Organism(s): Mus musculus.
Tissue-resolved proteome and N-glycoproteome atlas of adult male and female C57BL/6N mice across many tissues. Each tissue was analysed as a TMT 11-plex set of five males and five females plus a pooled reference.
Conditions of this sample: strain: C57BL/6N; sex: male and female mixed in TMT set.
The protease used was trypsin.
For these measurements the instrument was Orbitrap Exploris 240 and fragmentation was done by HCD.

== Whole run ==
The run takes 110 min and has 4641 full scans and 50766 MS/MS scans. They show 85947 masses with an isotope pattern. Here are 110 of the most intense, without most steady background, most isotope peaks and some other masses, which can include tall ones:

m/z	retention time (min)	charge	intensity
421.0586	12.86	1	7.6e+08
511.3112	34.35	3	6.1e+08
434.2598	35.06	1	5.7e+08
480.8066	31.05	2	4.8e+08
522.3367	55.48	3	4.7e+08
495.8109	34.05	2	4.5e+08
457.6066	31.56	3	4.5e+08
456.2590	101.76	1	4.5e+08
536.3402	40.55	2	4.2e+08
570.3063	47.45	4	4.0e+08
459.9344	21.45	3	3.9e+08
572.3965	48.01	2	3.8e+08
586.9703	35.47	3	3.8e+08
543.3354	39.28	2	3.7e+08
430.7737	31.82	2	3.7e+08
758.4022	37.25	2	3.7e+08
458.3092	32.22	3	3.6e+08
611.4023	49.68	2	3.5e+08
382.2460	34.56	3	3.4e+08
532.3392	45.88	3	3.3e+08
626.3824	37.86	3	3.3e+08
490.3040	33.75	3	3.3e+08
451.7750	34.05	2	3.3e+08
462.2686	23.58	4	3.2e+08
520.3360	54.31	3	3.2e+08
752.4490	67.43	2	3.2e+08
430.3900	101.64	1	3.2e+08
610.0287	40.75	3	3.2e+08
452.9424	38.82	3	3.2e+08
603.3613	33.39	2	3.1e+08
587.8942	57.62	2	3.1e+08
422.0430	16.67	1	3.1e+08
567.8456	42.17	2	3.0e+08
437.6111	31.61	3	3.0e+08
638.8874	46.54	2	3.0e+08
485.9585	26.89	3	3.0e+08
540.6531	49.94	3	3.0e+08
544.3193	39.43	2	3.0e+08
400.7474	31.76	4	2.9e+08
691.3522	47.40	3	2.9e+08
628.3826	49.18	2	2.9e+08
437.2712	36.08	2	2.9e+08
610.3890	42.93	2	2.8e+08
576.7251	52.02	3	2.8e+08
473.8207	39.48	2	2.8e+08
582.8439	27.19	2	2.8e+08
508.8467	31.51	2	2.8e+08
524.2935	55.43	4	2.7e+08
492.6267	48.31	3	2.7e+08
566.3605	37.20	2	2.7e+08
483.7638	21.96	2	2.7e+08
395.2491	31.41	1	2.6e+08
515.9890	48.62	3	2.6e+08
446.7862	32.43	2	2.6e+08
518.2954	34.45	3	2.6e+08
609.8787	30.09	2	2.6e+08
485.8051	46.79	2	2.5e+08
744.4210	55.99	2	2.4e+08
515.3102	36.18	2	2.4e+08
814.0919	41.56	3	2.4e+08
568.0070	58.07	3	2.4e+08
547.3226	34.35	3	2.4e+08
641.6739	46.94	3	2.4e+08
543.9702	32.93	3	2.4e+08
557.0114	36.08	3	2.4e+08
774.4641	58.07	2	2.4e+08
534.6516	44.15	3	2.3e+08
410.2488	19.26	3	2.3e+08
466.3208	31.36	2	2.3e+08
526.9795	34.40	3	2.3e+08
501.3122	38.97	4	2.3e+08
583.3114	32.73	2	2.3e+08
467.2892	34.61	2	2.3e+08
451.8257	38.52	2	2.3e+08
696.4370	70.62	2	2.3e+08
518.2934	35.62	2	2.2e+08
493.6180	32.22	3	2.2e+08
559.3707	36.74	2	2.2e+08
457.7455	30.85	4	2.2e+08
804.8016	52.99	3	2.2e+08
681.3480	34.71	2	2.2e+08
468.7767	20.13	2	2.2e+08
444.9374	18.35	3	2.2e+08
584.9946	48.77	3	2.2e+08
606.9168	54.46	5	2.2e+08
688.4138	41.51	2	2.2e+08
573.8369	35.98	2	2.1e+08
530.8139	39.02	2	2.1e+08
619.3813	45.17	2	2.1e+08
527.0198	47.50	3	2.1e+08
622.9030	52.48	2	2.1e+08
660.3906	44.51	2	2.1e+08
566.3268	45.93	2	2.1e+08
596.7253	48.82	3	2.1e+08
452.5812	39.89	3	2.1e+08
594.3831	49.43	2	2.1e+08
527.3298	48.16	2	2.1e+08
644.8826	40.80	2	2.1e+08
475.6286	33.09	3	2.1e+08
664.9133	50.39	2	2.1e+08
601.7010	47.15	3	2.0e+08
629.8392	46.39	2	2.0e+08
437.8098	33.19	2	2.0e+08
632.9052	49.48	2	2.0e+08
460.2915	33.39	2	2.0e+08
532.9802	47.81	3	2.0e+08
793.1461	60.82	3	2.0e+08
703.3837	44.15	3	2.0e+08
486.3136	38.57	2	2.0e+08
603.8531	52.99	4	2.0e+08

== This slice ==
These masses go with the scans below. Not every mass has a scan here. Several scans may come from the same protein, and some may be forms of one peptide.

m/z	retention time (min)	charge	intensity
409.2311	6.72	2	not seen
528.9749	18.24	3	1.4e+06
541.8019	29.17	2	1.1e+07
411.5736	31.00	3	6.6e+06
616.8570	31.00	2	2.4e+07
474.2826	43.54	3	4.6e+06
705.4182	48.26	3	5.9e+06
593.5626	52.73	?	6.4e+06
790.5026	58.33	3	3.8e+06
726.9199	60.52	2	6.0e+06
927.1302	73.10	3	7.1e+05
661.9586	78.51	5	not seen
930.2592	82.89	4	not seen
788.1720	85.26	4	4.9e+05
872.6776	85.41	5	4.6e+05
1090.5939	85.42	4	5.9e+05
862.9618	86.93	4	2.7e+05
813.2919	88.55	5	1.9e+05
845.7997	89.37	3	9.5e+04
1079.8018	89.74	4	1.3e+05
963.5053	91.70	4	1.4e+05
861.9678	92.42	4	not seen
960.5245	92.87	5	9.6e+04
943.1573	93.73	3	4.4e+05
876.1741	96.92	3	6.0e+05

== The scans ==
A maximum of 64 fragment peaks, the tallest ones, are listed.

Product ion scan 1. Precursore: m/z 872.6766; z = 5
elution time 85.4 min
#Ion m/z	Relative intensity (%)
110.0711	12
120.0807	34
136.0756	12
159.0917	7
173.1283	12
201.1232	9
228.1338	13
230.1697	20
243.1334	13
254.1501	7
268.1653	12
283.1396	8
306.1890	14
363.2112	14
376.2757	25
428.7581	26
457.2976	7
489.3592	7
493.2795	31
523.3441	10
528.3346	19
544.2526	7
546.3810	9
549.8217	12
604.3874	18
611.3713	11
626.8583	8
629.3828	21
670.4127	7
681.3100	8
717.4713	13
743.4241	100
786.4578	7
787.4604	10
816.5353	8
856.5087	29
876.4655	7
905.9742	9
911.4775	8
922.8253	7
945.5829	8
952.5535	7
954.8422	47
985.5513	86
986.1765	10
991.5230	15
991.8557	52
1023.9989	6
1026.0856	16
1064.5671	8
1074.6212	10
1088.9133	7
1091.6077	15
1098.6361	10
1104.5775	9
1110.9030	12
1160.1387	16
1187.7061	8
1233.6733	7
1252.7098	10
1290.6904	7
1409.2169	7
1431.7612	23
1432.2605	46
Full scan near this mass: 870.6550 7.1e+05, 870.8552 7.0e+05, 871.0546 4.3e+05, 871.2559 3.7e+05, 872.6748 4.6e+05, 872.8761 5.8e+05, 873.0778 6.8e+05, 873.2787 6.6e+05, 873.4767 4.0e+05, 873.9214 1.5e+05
Peptide call: (tmt)-LNATNIELATVQPGQNFHMFTK(tmt)EELEEVIK(tmt)DI
Probability correct: 99%
Interpreted peaks: {"y3": 604.3874, "y4": 717.4713, "y5": 816.5353, "y6": 945.5829, "y7": 1074.6212, "y8": 1187.7061, "y12++": 952.5535, "y13++": 1026.0856, "y14++": 1091.6077, "y15++": 1160.1387, "y16++": 1233.6733, "y17++": 1290.6904, "y20++": 1431.7612, "y20+++": 954.8422, "b2": 457.2976, "b3": 528.3346, "b4": 629.3828, "b5": 743.4241, "b6": 856.5087, "b7": 985.5513, "b8": 1098.6361, "b4-H2O": 611.3713, "b10-H2O": 1252.7098, "int. TV-CO": 173.1283, "int. TV": 201.1232, "int. NI": 228.1338, "int. IE": 243.1334, "int. QPG": 283.1396, "int. PGQNF": 544.2526, "int. PGQNFH": 681.3100, "immonium H": 110.0711, "immonium F": 120.0807, "tag ion": 230.1697, "y20++ isotope": 1432.2605}

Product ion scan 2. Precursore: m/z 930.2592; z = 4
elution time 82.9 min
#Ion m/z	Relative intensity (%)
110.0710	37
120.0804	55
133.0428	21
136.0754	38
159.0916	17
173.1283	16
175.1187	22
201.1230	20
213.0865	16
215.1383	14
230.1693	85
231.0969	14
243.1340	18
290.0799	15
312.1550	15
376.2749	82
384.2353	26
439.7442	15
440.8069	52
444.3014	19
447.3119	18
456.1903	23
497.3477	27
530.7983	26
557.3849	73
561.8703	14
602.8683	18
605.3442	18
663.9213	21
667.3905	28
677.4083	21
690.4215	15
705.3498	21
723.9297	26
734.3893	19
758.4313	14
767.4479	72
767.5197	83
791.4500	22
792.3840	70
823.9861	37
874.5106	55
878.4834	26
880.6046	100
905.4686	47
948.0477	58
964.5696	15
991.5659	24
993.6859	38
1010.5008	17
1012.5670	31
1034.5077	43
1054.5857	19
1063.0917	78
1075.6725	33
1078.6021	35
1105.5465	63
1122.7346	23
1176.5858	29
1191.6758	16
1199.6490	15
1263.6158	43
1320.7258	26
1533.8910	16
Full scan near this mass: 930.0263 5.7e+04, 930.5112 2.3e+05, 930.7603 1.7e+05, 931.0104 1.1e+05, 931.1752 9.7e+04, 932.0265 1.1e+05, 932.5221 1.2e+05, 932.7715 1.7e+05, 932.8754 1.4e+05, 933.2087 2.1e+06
Peptide call: LRNPPVNSLSLEC(cam)LTEFTISLEK(tmt)LENDK(tmt)
Probability correct: 99%
Interpreted peaks: {"y1": 376.2749, "y3": 605.3442, "y4": 734.3893, "y6++": 602.8683, "y7++": 667.3905, "y8++": 723.9297, "y9": 1533.8910, "y9++": 767.4479, "y10++": 823.9861, "y11++": 874.5106, "y12++": 948.0477, "y13++": 1012.5670, "y14++": 1063.0917, "y16++": 1199.6490, "b3": 384.2353, "b6": 677.4083, "b7": 791.4500, "b8": 878.4834, "b8++": 439.7442, "b9": 991.5659, "b10": 1078.6021, "b11": 1191.6758, "b12": 1320.7258, "y14-NH3++": 1054.5857, "b10-H2O++": 530.7983, "int. SL-CO": 173.1283, "int. SL": 201.1230, "int. TE-H2O": 213.0865, "int. LT": 215.1383, "int. TE": 231.0969, "int. LE": 243.1340, "int. EC(cam)": 290.0799, "immonium F": 120.0804, "immonium C(cam)": 133.0428, "tag ion": 230.1693}

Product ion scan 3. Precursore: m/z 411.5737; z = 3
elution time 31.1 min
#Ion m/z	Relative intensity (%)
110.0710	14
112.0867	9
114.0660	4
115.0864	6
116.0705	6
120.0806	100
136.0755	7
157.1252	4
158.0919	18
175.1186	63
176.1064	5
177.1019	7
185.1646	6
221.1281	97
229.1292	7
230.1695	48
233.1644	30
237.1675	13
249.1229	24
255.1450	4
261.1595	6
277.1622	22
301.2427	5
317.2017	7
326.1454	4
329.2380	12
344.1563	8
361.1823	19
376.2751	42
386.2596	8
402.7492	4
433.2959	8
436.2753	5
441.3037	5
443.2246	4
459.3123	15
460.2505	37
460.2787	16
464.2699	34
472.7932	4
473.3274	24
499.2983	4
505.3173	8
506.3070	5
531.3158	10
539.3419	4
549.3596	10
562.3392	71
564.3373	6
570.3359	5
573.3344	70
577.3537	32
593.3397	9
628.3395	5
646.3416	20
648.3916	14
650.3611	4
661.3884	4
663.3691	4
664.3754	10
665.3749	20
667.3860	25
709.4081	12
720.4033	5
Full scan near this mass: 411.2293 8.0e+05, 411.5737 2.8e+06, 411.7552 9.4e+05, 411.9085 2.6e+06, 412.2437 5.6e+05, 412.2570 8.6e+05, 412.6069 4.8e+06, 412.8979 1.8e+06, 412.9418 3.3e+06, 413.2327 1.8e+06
Peptide call: (tmt)-VMADNPK(tmt)
Probability correct: 90%
Interpreted peaks: {"y1": 376.2751, "y2": 473.3274, "y2++": 237.1675, "b1": 329.2380, "b2": 460.2787, "b3": 531.3158, "b4": 646.3416, "a1": 301.2427, "tag ion": 230.1695}

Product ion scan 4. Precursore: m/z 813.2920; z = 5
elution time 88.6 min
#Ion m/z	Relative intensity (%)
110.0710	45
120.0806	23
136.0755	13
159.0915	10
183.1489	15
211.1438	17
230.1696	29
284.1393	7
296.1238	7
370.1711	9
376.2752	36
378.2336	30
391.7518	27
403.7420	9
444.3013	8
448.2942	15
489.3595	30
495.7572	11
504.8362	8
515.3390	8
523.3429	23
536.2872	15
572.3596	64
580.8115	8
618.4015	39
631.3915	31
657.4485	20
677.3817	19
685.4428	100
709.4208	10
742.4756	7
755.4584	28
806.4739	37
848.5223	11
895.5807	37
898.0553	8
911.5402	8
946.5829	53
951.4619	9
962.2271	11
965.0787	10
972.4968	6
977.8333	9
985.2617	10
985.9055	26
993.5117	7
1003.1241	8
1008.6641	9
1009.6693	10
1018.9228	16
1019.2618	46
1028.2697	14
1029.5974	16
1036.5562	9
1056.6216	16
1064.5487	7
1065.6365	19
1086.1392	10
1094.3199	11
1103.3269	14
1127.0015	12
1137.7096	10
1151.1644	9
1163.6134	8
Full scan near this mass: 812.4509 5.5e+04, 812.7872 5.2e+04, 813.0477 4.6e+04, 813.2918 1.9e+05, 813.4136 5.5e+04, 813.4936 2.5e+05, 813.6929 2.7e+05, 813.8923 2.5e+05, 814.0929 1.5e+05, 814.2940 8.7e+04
Peptide call: (tmt)-TLAGLPLLVAYK(tmt)DDEIPVLK(tmt)DELIHELK(tmt)
Probability correct: 99%
Interpreted peaks: {"y1": 376.2752, "y2": 489.3595, "y3": 618.4015, "y4": 755.4584, "y4++": 378.2336, "y10++": 848.5223, "y11++": 898.0553, "y12++": 946.5829, "y12+++": 631.3915, "y13++": 1003.1241, "y18+++": 962.2271, "y19+++": 985.9055, "y20+++": 1018.9228, "y21+++": 1056.6216, "y22+++": 1094.3199, "b2": 444.3013, "b3": 515.3390, "b4": 572.3596, "b5": 685.4428, "b7": 895.5807, "b8": 1008.6641, "b14++": 965.0787, "b15++": 1029.5974, "b16++": 1086.1392, "b23+++": 1065.6365, "b24+++": 1103.3269, "a5": 657.4485, "int. LP-CO": 183.1489, "int. LP": 211.1438, "int. PVLK(tmt)DE": 911.5402, "immonium H": 110.0710, "immonium Y": 136.0755, "tag ion": 230.1696, "b8 isotope": 1009.6693, "y20+++ isotope": 1019.2618}

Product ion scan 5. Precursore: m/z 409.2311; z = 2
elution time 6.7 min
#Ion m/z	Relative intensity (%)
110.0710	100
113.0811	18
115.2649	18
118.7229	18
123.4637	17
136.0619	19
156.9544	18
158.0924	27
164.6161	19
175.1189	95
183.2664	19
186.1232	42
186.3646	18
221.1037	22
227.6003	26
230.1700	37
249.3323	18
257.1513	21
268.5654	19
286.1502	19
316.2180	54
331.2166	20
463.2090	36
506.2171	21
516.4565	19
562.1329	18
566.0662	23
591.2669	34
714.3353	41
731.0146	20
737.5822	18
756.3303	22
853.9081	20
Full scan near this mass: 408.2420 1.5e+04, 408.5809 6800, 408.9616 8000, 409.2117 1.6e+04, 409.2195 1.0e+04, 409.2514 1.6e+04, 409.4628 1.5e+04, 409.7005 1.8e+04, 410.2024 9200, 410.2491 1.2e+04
Peptide call: unidentified

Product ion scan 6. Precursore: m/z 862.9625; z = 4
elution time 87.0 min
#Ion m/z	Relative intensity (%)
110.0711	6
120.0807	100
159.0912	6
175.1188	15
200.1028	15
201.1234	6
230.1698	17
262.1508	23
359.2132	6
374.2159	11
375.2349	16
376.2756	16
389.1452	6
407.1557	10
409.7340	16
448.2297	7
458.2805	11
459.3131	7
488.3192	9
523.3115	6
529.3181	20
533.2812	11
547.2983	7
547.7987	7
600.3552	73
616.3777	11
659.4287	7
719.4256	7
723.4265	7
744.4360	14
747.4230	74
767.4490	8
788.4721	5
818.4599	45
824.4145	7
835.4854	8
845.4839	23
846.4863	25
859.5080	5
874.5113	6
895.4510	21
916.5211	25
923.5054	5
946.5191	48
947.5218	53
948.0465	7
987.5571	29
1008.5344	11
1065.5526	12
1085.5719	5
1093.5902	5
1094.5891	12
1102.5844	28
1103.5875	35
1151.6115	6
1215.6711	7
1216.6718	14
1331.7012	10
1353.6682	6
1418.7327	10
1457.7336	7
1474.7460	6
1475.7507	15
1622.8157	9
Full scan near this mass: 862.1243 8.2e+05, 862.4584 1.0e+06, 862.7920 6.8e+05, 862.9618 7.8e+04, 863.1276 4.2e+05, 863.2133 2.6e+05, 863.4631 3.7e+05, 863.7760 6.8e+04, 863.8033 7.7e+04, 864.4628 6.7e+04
Compared with scan 2, this peptide measures about 269.19 Da lighter. Recurring here: that scan's y1, y9++, y11++ and y12++.
Peptide call: NPPVNSLSLEC(cam)LTEFTISLEK(tmt)LENDK(tmt)
Probability correct: 60%
Interpreted peaks: {"y1": 376.2756, "y9++": 767.4490, "y11++": 874.5113, "y12++": 948.0465, "y20+++": 947.5218, "immonium F": 120.0807, "tag ion": 230.1698}

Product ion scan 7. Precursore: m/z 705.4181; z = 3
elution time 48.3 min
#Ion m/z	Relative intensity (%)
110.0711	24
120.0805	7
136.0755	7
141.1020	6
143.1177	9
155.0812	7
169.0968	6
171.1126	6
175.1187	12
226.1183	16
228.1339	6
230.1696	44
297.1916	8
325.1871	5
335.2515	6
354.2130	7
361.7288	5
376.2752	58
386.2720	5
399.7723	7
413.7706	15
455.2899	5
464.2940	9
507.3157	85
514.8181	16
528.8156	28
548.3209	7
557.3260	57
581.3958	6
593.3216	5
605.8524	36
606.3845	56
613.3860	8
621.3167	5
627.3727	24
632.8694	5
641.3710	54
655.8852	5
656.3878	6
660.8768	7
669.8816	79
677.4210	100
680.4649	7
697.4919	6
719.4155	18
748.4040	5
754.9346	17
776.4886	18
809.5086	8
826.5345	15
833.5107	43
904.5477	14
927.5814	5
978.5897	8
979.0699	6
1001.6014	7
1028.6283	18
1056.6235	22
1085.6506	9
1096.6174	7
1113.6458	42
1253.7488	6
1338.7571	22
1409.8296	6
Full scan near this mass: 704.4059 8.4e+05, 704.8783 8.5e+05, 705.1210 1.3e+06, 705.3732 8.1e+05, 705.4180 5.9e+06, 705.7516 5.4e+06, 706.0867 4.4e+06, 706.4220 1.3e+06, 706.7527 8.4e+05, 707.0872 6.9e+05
Peptide call: (tmt)-RVLVETEGPAGVAVMK(tmt)
Probability correct: 99%
Interpreted peaks: {"y1": 376.2752, "y2": 507.3157, "y3": 606.3845, "y4": 677.4210, "y5": 776.4886, "y6": 833.5107, "y7": 904.5477, "y8": 1001.6014, "b1": 386.2720, "b4": 697.4919, "b5": 826.5345, "b5++": 413.7706, "b6": 927.5814, "b6++": 464.2940, "b7": 1056.6235, "b7++": 528.8156, "b8": 1113.6458, "b8++": 557.3260, "b9++": 605.8524, "b10++": 641.3710, "b11": 1338.7571, "b11++": 669.8816, "b12++": 719.4155, "b13++": 754.9346, "b3-NH3": 581.3958, "b4-NH3": 680.4649, "b5-NH3": 809.5086, "b6-H2O++": 455.2899, "b8-NH3": 1096.6174, "b8-H2O++": 548.3209, "b11-H2O++": 660.8768, "a7": 1028.6283, "a8": 1085.6506, "int. PA-CO": 141.1020, "int. VA-CO": 143.1177, "int. GP": 155.0812, "int. PA": 169.0968, "int. VA": 171.1126, "int. GPA": 226.1183, "int. AGV": 228.1339, "int. PAGV": 325.1871, "tag ion": 230.1696}

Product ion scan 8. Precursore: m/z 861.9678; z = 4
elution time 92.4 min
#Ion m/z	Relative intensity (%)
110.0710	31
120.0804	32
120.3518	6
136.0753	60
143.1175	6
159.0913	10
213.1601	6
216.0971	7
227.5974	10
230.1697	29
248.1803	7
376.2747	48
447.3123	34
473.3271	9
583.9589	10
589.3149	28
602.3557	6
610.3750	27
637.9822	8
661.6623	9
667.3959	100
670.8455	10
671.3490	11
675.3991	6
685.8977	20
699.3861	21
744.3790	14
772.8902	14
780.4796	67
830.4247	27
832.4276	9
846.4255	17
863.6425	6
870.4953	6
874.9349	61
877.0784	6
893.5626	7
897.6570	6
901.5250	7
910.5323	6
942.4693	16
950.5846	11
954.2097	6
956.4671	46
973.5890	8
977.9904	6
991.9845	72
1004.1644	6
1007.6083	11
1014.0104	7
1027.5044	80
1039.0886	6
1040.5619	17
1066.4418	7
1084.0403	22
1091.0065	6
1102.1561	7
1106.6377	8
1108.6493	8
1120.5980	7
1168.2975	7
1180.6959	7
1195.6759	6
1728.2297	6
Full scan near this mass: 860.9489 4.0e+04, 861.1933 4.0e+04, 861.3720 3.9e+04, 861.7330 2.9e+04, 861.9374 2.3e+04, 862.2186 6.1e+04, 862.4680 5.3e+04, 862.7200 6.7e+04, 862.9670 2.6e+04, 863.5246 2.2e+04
Peptide call: (tmt)-DSGPLMPLHYFGFGYAALVATGGIIGYAK(tmt)
Probability correct: 99%
Interpreted peaks: {"y1": 376.2747, "y2": 447.3123, "y3": 610.3750, "y4": 667.3959, "y5": 780.4796, "y6": 893.5626, "y7": 950.5846, "y8": 1007.6083, "y9": 1108.6493, "b5": 699.3861, "b6": 830.4247, "b8": 1040.5619, "b9++": 589.3149, "b10++": 670.8455, "b11++": 744.3790, "b12++": 772.8902, "b13++": 846.4255, "b14++": 874.9349, "b15++": 956.4671, "b16++": 991.9845, "b17++": 1027.5044, "b18++": 1084.0403, "int. LV": 213.1601, "int. TGG": 216.0971, "immonium H": 110.0710, "immonium F": 120.0804, "immonium Y": 136.0753, "tag ion": 230.1697, "b10++ isotope": 671.3490}

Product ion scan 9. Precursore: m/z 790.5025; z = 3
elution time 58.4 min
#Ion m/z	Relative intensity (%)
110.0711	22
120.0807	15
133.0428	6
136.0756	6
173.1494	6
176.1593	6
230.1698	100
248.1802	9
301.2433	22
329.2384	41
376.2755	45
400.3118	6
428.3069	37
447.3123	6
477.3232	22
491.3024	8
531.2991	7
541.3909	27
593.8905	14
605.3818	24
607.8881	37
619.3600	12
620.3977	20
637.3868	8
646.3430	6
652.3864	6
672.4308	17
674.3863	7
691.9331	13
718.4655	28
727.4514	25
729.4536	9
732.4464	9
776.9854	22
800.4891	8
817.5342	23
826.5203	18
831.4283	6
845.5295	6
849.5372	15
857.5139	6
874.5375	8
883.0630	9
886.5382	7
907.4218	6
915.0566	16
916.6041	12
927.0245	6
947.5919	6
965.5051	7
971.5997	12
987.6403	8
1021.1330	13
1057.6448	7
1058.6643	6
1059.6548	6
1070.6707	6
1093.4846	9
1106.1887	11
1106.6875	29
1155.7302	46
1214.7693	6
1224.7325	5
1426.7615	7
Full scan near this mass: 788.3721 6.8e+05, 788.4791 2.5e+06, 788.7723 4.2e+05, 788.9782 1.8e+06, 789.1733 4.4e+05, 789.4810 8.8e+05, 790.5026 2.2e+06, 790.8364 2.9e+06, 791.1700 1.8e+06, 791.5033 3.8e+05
Peptide call: (tmt)-VVIMGAGK(tmt)PAAVVLQTK(tmt)
Probability correct: 99%
Interpreted peaks: {"y1": 376.2755, "y2": 477.3232, "y3": 605.3818, "y4": 718.4655, "y5": 817.5342, "y6": 916.6041, "y7": 987.6403, "y9": 1155.7302, "y13++": 849.5372, "y14++": 915.0566, "y15++": 971.5997, "y16++": 1021.1330, "b1": 329.2384, "b2": 428.3069, "b3": 541.3909, "b4": 672.4308, "b5": 729.4536, "b6": 800.4891, "b7": 857.5139, "b8": 1214.7693, "b8++": 607.8881, "b10++": 691.9331, "b11++": 727.4514, "b12++": 776.9854, "b13++": 826.5203, "b14++": 883.0630, "a1": 301.2433, "a2": 400.3118, "tag ion": 230.1698}

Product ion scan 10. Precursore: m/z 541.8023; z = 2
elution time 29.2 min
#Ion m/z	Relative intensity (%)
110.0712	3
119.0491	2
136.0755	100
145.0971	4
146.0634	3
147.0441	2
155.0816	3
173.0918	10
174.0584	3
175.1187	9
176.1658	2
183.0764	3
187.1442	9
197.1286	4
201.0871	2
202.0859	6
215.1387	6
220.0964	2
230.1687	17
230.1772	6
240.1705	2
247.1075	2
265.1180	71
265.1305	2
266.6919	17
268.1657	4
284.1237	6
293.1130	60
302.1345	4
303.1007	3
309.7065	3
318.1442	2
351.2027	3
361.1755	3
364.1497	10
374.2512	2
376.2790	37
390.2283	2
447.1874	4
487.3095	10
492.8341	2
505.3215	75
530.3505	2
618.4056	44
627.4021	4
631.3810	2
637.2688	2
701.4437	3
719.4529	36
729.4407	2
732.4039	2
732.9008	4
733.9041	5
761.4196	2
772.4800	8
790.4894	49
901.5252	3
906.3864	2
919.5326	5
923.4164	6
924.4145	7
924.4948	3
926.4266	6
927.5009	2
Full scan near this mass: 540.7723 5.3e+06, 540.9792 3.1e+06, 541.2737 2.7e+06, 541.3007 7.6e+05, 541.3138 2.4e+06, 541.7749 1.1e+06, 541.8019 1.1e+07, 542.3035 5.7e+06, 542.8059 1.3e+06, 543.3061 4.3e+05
Peptide call: unknown

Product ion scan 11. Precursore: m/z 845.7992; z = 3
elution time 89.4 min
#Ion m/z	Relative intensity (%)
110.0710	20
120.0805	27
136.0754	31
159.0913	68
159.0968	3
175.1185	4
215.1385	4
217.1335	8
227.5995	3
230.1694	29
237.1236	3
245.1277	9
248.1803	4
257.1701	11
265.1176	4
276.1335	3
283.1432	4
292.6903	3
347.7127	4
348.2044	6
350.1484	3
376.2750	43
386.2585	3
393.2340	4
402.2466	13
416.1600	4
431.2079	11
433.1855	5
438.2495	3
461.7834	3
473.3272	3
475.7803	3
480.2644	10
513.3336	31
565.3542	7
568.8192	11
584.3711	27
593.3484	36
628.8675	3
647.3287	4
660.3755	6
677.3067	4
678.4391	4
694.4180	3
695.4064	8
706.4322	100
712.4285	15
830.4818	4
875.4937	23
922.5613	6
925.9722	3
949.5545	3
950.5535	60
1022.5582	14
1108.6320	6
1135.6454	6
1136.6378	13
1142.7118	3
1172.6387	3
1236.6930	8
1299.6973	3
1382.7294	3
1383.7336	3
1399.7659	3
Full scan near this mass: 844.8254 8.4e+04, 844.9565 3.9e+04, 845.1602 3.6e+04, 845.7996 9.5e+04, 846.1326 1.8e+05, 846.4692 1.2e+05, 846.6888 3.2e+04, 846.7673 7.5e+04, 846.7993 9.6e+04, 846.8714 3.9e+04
Peptide call: (tmt)-YSLLPFWYTLFYQAHK(tmt)
Probability correct: 99%
Interpreted peaks: {"y1": 376.2750, "y2": 513.3336, "y2++": 257.1701, "y3": 584.3711, "y3++": 292.6903, "y4": 712.4285, "y5": 875.4937, "y5++": 438.2495, "y6": 1022.5582, "y7": 1135.6454, "y8": 1236.6930, "y9": 1399.7659, "b1": 393.2340, "b2": 480.2644, "b3": 593.3484, "b4": 706.4322, "b6": 950.5535, "b7": 1136.6378, "b8": 1299.6973, "y4-H2O": 694.4180, "y4-NH3": 695.4064, "y4-NH3++": 348.2044, "b9-H2O": 1382.7294, "a3": 565.3542, "a4": 678.4391, "a6": 922.5613, "a7": 1108.6320, "int. TL": 215.1385, "int. PF-CO": 217.1335, "int. YT-CO": 237.1236, "int. PF": 245.1277, "int. YT": 265.1176, "int. WY": 350.1484, "int. PFW": 431.2079, "immonium H": 110.0710, "immonium F": 120.0805, "immonium Y": 136.0754, "immonium W": 159.0913, "tag ion": 230.1694, "b9-H2O isotope": 1383.7336}

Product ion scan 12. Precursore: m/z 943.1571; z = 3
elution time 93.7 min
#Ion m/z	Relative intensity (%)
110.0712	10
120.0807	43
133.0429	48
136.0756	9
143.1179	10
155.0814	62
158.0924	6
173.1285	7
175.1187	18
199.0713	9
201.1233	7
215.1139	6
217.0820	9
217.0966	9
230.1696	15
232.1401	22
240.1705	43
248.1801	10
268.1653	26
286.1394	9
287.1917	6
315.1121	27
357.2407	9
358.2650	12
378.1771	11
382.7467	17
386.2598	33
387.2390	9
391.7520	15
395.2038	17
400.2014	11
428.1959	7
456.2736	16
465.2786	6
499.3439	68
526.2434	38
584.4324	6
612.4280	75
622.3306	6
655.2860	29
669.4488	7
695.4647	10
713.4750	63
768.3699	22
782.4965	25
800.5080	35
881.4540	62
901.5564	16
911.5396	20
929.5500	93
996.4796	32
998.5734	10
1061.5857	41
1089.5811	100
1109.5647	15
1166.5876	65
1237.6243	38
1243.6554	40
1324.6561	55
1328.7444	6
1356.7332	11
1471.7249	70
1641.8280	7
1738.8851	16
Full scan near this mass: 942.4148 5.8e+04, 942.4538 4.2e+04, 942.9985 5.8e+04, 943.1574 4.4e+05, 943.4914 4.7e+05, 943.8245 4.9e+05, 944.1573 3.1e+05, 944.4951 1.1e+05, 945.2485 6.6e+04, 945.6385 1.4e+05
Peptide call: (tmt)-GVILTSEC(cam)PGIFSAGLDLLEMYGR
Probability correct: 99%
Interpreted peaks: {"y1": 175.1187, "y2": 232.1401, "y3": 395.2038, "y4": 526.2434, "y5": 655.2860, "y6": 768.3699, "y7": 881.4540, "y8": 996.4796, "y9": 1109.5647, "y10": 1166.5876, "y11": 1237.6243, "y12": 1324.6561, "y13": 1471.7249, "y15": 1641.8280, "y16": 1738.8851, "b1": 287.1917, "b2": 386.2598, "b3": 499.3439, "b4": 612.4280, "b5": 713.4750, "b6": 800.5080, "b7": 929.5500, "b8": 1089.5811, "b10": 1243.6554, "b11": 1356.7332, "y1-NH3": 158.0924, "y2-NH3": 215.1139, "y3-NH3": 378.1771, "b5-H2O": 695.4647, "b6-H2O": 782.4965, "b7-H2O": 911.5396, "a2": 358.2650, "a4": 584.4324, "a7": 901.5564, "a8": 1061.5857, "a11": 1328.7444, "int. PG": 155.0814, "int. SE-H2O": 199.0713, "int. SE": 217.0820, "int. PGI": 268.1653, "int. GLD": 286.1394, "int. C(cam)PG": 315.1121, "int. C(cam)PGI": 428.1959, "immonium F": 120.0807, "immonium C(cam)": 133.0429, "immonium Y": 136.0756, "tag ion": 230.1696}

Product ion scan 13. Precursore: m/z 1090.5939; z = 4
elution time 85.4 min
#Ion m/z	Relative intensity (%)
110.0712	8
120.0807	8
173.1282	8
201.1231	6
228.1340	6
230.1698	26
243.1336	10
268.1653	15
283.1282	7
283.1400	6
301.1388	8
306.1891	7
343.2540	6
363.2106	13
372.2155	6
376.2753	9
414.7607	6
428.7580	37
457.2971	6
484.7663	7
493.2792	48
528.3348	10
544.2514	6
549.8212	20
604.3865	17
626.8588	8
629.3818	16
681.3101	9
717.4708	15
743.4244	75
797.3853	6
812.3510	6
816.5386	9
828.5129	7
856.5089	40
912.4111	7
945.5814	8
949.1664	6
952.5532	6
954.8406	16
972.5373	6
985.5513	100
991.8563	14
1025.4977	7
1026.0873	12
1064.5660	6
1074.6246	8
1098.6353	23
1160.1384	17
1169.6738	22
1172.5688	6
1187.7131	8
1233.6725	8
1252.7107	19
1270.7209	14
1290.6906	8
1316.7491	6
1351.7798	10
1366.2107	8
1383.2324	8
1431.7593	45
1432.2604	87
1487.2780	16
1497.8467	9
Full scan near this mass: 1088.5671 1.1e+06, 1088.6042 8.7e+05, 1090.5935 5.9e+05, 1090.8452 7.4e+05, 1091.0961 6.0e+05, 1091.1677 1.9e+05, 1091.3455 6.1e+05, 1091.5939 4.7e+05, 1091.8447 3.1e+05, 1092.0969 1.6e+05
The same neutral mass as scan 1, at another charge and at about the same time. Recurring here: that scan's y8, y12++, y13++, y15++, y16++, y17++, y20++ and y20+++.
Peptide call: (tmt)-LNATNIELATVQPGQNFHMFTK(tmt)EELEEVIK(tmt)DI
Probability correct: 99%
Interpreted peaks: {"y3": 604.3865, "y4": 717.4708, "y5": 816.5386, "y6": 945.5814, "y7": 1074.6246, "y8": 1187.7131, "y9": 1316.7491, "y12++": 952.5532, "y13++": 1026.0873, "y15++": 1160.1384, "y16++": 1233.6725, "y17++": 1290.6906, "y19++": 1383.2324, "y20++": 1431.7593, "y20+++": 954.8406, "b1": 343.2540, "b2": 457.2971, "b3": 528.3348, "b4": 629.3818, "b5": 743.4244, "b6": 856.5089, "b7": 985.5513, "b8": 1098.6353, "b9": 1169.6738, "b10": 1270.7209, "b12": 1497.8467, "y21-NH3++": 1487.2780, "b10-H2O": 1252.7107, "b11-H2O": 1351.7798, "a6": 828.5129, "int. TV-CO": 173.1282, "int. TV": 201.1231, "int. NI": 228.1340, "int. IE": 243.1336, "int. QPG": 283.1400, "int. PGQNF": 544.2514, "int. PGQNFH": 681.3101, "immonium H": 110.0712, "immonium F": 120.0807, "tag ion": 230.1698, "y20++ isotope": 1432.2604}

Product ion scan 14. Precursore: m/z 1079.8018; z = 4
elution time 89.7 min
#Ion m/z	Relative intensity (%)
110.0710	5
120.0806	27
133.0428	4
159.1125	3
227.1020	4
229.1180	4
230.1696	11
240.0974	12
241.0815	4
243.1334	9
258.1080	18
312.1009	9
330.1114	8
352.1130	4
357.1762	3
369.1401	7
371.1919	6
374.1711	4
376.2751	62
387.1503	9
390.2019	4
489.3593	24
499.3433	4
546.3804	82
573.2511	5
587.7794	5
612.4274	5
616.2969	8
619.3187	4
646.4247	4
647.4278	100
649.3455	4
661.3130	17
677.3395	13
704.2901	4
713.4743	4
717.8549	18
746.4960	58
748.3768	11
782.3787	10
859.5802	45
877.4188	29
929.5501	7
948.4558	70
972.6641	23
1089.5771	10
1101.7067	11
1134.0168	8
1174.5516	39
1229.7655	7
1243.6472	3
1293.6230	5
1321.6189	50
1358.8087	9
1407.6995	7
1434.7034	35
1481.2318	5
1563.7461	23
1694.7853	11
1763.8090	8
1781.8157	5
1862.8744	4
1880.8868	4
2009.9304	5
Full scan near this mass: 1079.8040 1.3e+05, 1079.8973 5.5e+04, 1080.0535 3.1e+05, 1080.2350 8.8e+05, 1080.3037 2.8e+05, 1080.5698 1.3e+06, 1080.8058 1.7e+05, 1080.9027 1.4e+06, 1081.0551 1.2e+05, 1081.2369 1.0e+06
Relative to scan 12, this peptide measures about 1488.73 Da heavier. The peaks in common include that scan's b3, b4, b5, b7, b8 and b10.
Peptide call: (tmt)-GVILTSEC(cam)PGIFSAGLDLLEMYGRNPAHYAEYWK(tmt)
Probability correct: 60%
Interpreted peaks: {"y1": 376.2751, "b3": 499.3433, "b4": 612.4274, "b5": 713.4743, "b7": 929.5501, "b8": 1089.5771, "b10": 1243.6472, "immonium H": 110.0710, "immonium F": 120.0806, "immonium C(cam)": 133.0428, "tag ion": 230.1696}

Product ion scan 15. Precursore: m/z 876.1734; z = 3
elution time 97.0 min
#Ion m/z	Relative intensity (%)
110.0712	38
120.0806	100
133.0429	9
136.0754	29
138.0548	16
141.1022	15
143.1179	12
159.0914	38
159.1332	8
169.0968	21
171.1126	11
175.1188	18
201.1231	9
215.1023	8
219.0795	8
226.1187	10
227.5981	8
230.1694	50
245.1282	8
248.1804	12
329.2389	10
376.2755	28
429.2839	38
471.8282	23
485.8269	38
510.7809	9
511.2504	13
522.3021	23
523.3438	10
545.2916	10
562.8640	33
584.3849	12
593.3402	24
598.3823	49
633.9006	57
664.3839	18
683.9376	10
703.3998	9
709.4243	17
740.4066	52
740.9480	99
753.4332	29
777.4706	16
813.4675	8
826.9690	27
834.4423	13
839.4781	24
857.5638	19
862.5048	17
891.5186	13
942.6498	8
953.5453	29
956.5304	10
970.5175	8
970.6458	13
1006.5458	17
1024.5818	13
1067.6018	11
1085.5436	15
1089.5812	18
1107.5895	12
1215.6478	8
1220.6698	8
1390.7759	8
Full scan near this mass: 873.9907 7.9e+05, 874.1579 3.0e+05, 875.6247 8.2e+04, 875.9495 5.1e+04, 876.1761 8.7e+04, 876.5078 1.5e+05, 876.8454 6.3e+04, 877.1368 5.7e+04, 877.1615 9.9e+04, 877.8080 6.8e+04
Peptide call: (tmt)-YTIGLNESLLGIVAPFWFK(tmt)
Probability correct: 99%
Interpreted peaks: {"y1": 376.2755, "y2": 523.3438, "y3": 709.4243, "y5": 953.5453, "y6": 1024.5818, "b4": 664.3839, "b5": 777.4706, "b6": 891.5186, "b8": 1107.5895, "b9": 1220.6698, "b11": 1390.7759, "b8-H2O": 1089.5812, "immonium F": 120.0806, "immonium Y": 136.0754, "immonium W": 159.0914, "tag ion": 230.1694}

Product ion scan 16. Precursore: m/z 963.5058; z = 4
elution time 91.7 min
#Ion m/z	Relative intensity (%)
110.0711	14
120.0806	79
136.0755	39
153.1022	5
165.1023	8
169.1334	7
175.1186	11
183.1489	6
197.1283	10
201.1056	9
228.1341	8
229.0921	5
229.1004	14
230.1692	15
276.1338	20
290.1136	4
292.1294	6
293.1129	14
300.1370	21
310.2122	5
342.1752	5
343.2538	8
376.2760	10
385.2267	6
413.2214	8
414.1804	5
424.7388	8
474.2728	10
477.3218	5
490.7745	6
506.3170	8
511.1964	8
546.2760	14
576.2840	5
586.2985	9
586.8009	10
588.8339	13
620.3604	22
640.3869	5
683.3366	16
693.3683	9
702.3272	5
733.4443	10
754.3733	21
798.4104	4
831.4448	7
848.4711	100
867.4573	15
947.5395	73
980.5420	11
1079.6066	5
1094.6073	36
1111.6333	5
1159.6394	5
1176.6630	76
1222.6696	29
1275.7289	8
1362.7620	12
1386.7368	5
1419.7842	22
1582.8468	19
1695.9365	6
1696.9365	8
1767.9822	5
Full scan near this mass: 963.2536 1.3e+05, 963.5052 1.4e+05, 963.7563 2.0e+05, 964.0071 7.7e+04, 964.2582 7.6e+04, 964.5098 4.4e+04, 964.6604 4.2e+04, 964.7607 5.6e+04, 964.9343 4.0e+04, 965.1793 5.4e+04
Peptide call: (tmt)-LYNLDVFQYELNNPMALYGSVPVLLAHSFHR isolated at M+1
Probability correct: 98%
Interpreted peaks: {"y1": 175.1186, "y4": 546.2760, "y5": 683.3366, "y5++": 342.1752, "y6": 754.3733, "y7": 867.4573, "y8": 980.5420, "y8++": 490.7745, "y9": 1079.6066, "y10": 1176.6630, "y10++": 588.8339, "y11": 1275.7289, "y12": 1362.7620, "y13": 1419.7842, "y14": 1582.8468, "y15": 1695.9365, "b1": 343.2538, "b2": 506.3170, "b3": 620.3604, "b4": 733.4443, "b5": 848.4711, "b6": 947.5395, "b7": 1094.6073, "b8": 1222.6696, "y10-NH3": 1159.6394, "b5-NH3": 831.4448, "int. VP-CO": 169.1334, "int. VP": 197.1283, "int. PM-CO": 201.1056, "int. NL": 228.1341, "int. NN": 229.0921, "int. PM": 229.1004, "int. FQ": 276.1338, "int. QY": 292.1294, "int. YE": 293.1129, "int. PMA": 300.1370, "int. PVL": 310.2122, "int. PMAL": 413.2214, "int. NPMA": 414.1804, "int. PMALY": 576.2840, "immonium H": 110.0711, "immonium F": 120.0806, "immonium Y": 136.0755, "tag ion": 230.1692, "y15 isotope": 1696.9365}

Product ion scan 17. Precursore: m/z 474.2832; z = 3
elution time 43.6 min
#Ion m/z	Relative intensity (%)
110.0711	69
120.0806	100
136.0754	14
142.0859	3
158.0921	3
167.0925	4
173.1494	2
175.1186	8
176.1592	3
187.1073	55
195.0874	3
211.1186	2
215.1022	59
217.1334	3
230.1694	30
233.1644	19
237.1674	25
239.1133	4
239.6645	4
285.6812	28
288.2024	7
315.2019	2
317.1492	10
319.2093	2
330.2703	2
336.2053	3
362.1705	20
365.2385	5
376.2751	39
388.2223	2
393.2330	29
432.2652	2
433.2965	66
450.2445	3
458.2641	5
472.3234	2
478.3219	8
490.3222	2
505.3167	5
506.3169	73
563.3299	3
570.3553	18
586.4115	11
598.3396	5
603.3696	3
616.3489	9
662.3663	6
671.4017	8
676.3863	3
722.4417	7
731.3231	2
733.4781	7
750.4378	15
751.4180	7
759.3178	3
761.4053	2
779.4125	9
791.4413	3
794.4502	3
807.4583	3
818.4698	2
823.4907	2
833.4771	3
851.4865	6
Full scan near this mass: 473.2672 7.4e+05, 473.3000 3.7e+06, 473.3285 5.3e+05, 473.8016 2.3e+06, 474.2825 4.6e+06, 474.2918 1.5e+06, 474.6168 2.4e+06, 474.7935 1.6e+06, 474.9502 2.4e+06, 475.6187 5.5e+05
Peptide call: (tmt)-YIPFTHGK(tmt)
Probability correct: 99%
Interpreted peaks: {"y1": 376.2751, "y2": 433.2965, "y3": 570.3553, "y3++": 285.6812, "y4": 671.4017, "y4++": 336.2053, "y5": 818.4698, "y6++": 458.2641, "b1": 393.2330, "b2": 506.3169, "b3": 603.3696, "b4": 750.4378, "b5": 851.4865, "b5-H2O": 833.4771, "a1": 365.2385, "a2": 478.3219, "a4": 722.4417, "a5": 823.4907, "int. HG-CO": 167.0925, "int. HG": 195.0874, "int. TH-CO": 211.1186, "int. TH": 239.1133, "immonium H": 110.0711, "immonium F": 120.0806, "immonium Y": 136.0754, "tag ion": 230.1694}

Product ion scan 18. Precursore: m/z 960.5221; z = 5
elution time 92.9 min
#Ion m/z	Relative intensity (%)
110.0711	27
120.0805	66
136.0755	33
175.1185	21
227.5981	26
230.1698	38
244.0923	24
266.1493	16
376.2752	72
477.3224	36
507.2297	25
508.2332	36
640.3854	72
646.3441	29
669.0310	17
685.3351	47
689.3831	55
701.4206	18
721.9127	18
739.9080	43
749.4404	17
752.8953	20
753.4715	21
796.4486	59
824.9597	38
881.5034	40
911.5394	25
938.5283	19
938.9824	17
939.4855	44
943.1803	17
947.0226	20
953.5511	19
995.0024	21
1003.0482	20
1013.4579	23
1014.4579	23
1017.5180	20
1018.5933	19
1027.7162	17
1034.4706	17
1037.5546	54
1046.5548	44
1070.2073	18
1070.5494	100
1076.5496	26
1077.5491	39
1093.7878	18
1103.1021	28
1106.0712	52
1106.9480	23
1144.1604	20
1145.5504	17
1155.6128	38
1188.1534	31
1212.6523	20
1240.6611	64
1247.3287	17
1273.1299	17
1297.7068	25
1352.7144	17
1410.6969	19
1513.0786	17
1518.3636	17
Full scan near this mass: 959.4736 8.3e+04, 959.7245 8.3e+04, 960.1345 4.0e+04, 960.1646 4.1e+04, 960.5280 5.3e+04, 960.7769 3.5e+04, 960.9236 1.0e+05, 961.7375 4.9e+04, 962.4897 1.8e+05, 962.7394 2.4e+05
Peptide call: (tmt)-VMADNPK(tmt)YTIGLNESLLGIVAPFWFK(tmt)DMYVNTIGHR isolated at M+1
Probability correct: 90%
Interpreted peaks: {"y1": 175.1185, "y7": 796.4486, "y7+++": 266.1493, "y15++": 1070.5494, "y16++": 1106.0712, "y17++": 1155.6128, "y19++": 1240.6611, "b4": 646.3441, "b8++": 689.3831, "b9++": 739.9080, "b11++": 824.9597, "b12++": 881.5034, "b13++": 938.5283, "b14++": 1003.0482, "b15++": 1046.5548, "b16++": 1103.1021, "b18++": 1188.1534, "y13-H2O++": 939.4855, "b15-H2O++": 1037.5546, "int. NE": 244.0923, "immonium H": 110.0711, "immonium F": 120.0805, "immonium Y": 136.0755, "tag ion": 230.1698}

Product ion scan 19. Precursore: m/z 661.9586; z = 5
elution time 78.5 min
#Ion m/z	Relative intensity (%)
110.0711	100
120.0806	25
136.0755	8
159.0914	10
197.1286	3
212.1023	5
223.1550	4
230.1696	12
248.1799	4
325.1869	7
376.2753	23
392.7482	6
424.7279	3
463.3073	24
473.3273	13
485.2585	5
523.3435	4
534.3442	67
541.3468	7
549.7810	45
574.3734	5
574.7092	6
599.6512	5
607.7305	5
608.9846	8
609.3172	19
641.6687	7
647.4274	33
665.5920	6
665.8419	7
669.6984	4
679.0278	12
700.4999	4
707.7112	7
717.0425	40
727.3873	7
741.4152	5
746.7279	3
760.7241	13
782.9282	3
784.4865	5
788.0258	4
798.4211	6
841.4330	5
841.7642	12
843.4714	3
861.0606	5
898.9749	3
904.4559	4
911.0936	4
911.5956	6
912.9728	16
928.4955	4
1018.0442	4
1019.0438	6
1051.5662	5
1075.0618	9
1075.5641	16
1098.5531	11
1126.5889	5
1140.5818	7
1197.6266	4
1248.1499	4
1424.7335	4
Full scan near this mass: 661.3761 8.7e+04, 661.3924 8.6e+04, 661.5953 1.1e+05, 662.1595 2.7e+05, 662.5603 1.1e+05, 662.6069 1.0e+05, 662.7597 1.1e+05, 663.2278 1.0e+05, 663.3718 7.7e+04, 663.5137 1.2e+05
Peptide call: (tmt)-RYFTWDPTRFPQPLNMLEHLASK(tmt)
Probability correct: 99%
Interpreted peaks: {"y1": 376.2753, "y2": 463.3073, "y3": 534.3442, "y4": 647.4274, "y5": 784.4865, "y5++": 392.7482, "y11++": 741.4152, "b6": 1098.5531, "b6++": 549.7810, "b12++": 912.9728, "b12+++": 608.9846, "b14++": 1018.0442, "b14+++": 679.0278, "b15++": 1075.0618, "b15+++": 717.0425, "b16++": 1140.5818, "b16+++": 760.7241, "b17+++": 798.4211, "b18+++": 841.4330, "y2-H2O++": 223.1550, "b12-NH3++": 904.4559, "int. PLN": 325.1869, "int. PTRFPQ": 727.3873, "immonium H": 110.0711, "immonium F": 120.0806, "immonium Y": 136.0755, "immonium W": 159.0914, "tag ion": 230.1696, "b18+++ isotope": 841.7642, "b15++ isotope": 1075.5641}

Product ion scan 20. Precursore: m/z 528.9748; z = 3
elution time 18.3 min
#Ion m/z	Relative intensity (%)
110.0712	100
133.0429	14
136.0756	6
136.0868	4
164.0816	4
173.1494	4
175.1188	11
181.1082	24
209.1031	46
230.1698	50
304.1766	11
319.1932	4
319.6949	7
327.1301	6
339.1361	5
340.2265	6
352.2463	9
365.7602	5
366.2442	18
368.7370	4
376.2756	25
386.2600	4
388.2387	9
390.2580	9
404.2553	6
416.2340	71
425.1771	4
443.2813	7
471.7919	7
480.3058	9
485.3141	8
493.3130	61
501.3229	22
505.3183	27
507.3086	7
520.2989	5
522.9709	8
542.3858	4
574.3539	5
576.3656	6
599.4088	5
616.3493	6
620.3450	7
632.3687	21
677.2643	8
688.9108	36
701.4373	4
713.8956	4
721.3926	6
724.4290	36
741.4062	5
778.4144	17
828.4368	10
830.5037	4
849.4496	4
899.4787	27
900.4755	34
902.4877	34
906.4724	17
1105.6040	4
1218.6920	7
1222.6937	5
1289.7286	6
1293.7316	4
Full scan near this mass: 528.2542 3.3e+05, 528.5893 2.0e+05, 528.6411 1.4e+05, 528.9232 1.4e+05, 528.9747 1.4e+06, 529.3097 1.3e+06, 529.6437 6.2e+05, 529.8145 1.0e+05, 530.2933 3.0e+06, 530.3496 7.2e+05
Peptide call: (tmt)-HLRDLESEK(tmt)
Probability correct: 75%
Interpreted peaks: {"y1": 376.2756, "y2": 505.3183, "y4": 721.3926, "y7": 1105.6040, "y8": 1218.6920, "prec-H2O+++": 522.9709, "immonium H": 110.0712, "tag ion": 230.1698}

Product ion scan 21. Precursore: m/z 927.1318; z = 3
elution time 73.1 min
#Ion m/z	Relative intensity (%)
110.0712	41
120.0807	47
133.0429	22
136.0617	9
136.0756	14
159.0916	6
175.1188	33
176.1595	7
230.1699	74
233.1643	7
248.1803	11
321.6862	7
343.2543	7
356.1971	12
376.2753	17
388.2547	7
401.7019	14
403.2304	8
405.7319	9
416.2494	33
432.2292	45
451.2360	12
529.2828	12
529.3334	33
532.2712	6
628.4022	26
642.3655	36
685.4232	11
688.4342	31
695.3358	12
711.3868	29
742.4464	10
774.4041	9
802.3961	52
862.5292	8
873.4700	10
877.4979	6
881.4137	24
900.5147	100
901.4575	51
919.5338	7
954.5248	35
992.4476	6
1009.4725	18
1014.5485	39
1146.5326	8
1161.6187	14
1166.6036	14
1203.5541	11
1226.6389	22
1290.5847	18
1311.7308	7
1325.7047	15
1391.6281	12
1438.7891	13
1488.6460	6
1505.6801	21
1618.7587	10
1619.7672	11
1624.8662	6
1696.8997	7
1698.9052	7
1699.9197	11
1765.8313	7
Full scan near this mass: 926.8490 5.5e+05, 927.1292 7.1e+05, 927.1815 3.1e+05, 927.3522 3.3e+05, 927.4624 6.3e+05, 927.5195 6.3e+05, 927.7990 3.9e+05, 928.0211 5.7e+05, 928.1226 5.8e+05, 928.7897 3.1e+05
Peptide call: (tmt)-SDPLC(cam)VLFLNTSGHQWYEVER
Probability correct: 99%
Interpreted peaks: {"y1": 175.1188, "y3": 403.2304, "y4": 532.2712, "y5": 695.3358, "y6": 881.4137, "y7": 1009.4725, "y8": 1146.5326, "y9": 1203.5541, "y10": 1290.5847, "y11": 1391.6281, "y12": 1505.6801, "y13": 1618.7587, "y14": 1765.8313, "b2": 432.2292, "b3": 529.2828, "b4": 642.3655, "b5": 802.3961, "b6": 901.4575, "b7": 1014.5485, "b8": 1161.6187, "y7-NH3": 992.4476, "y12-NH3": 1488.6460, "a5": 774.4041, "a6": 873.4700, "immonium H": 110.0712, "immonium F": 120.0807, "immonium C(cam)": 133.0429, "immonium Y": 136.0756, "immonium W": 159.0916, "tag ion": 230.1699, "y13 isotope": 1619.7672}

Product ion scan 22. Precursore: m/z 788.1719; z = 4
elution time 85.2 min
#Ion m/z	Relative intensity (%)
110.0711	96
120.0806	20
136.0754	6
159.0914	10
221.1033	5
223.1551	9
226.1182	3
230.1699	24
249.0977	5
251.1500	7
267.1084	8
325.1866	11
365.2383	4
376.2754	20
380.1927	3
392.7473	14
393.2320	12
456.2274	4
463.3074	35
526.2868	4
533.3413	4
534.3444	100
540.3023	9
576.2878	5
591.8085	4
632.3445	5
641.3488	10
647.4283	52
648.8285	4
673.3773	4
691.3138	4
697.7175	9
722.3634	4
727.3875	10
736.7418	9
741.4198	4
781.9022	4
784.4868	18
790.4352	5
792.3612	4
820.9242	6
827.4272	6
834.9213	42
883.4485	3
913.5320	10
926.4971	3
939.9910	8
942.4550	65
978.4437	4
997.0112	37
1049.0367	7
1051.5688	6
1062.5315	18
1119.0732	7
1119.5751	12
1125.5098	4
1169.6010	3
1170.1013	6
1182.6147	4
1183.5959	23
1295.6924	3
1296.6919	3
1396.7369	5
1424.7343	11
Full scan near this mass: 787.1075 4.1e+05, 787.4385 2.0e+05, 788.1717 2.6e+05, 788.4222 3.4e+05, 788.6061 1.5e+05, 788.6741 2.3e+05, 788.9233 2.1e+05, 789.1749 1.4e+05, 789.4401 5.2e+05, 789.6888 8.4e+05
Compared with scan 19, this peptide measures about 156.10 Da lighter. Recurring here: scan 19's y1, y2, y3, y4, y5, y5++ and y11++. Shifted by that mass, divided by the ion's charge: that scan's b6 to 942.4550 (b5 here), b12++ to 834.9213 (b11++ here), b14++ to 939.9910 (b13++ here), b15++ to 997.0112 (b14++ here), b16++ to 1062.5315 (b15++ here).
Peptide call: (tmt)-YFTWDPTRFPQPLNMLEHLASK(tmt)
Probability correct: 99%
Interpreted peaks: {"y1": 376.2754, "y2": 463.3074, "y3": 534.3444, "y4": 647.4283, "y5": 784.4868, "y5++": 392.7473, "y6": 913.5320, "y11++": 741.4198, "y17+++": 736.7418, "b1": 393.2320, "b2": 540.3023, "b3": 641.3488, "b4": 827.4272, "b5": 942.4550, "b8++": 648.8285, "b9++": 722.3634, "b11++": 834.9213, "b12++": 883.4485, "b13++": 939.9910, "b14++": 997.0112, "b15++": 1062.5315, "b16++": 1119.0732, "b17++": 1183.5959, "y2-H2O++": 223.1551, "y20-H2O++": 1296.6919, "a1": 365.2383, "int. PQ": 226.1182, "int. EH-H2O": 249.0977, "int. HL": 251.1500, "int. EH": 267.1084, "int. PLN": 325.1866, "int. LEH": 380.1927, "int. PLNM": 456.2274, "int. PTRFPQ": 727.3875, "immonium H": 110.0711, "immonium F": 120.0806, "immonium Y": 136.0754, "immonium W": 159.0914, "tag ion": 230.1699, "b16++ isotope": 1119.5751}

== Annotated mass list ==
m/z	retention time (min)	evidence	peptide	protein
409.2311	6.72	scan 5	unlabelled	-
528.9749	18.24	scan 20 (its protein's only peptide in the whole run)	(tmt)-HLRDLESEK(tmt) (uncertain)	Ccdc175, if the peptide is right (rests on one peptide)
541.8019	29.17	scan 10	unlabelled	-
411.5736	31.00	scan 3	(tmt)-VMADNPK(tmt)	Eci1
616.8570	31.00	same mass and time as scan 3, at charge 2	(tmt)-VMADNPK(tmt)	Eci1
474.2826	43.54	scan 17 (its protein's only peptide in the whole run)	(tmt)-YIPFTHGK(tmt)	Rer1 (rests on one peptide)
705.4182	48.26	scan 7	(tmt)-RVLVETEGPAGVAVMK(tmt)	Eci1
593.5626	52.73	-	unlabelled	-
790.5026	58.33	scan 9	(tmt)-VVIMGAGK(tmt)PAAVVLQTK(tmt)	Ganab
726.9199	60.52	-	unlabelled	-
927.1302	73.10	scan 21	(tmt)-SDPLC(cam)VLFLNTSGHQWYEVER	Cpne3
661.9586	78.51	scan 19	(tmt)-RYFTWDPTRFPQPLNMLEHLASK(tmt)	Ganab
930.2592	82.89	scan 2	LRNPPVNSLSLEC(cam)LTEFTISLEK(tmt)LENDK(tmt)	Eci1
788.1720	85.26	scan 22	(tmt)-YFTWDPTRFPQPLNMLEHLASK(tmt)	Ganab
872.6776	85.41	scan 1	(tmt)-LNATNIELATVQPGQNFHMFTK(tmt)EELEEVIK(tmt)DI	Psma5
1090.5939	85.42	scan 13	(tmt)-LNATNIELATVQPGQNFHMFTK(tmt)EELEEVIK(tmt)DI	Psma5
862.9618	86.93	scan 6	NPPVNSLSLEC(cam)LTEFTISLEK(tmt)LENDK(tmt) (uncertain)	Eci1, if the peptide is right
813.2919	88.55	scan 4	(tmt)-TLAGLPLLVAYK(tmt)DDEIPVLK(tmt)DELIHELK(tmt)	Eif5b
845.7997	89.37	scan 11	(tmt)-YSLLPFWYTLFYQAHK(tmt)	Ganab
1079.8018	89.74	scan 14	(tmt)-GVILTSEC(cam)PGIFSAGLDLLEMYGRNPAHYAEYWK(tmt) (uncertain)	Eci1, if the peptide is right
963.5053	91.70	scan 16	(tmt)-LYNLDVFQYELNNPMALYGSVPVLLAHSFHR isolated at M+1	Ganab
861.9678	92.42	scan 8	(tmt)-DSGPLMPLHYFGFGYAALVATGGIIGYAK(tmt)	Tmem14c
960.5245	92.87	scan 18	(tmt)-VMADNPK(tmt)YTIGLNESLLGIVAPFWFK(tmt)DMYVNTIGHR isolated at M+1	Eci1
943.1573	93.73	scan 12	(tmt)-GVILTSEC(cam)PGIFSAGLDLLEMYGR	Eci1
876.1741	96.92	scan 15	(tmt)-YTIGLNESLLGIVAPFWFK(tmt)	Eci1

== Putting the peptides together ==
- Scans 2, 3, 7, 12, 15 and 18: 6 peptides of Enoyl-CoA delta isomerase 1, mitochondrial (Eci1, P42125). These scans cover residues 33-76, 80-103 and 152-187 of its 289 residues. Scans 6 and 14 may belong here too.
- Scans 9, 11, 16, 19 and 22: 5 peptides of Neutral alpha-glucosidase AB (Ganab, Q8BHN3). These scans cover residues 279-309, 437-459, 705-720 and 892-908 of its 944 residues.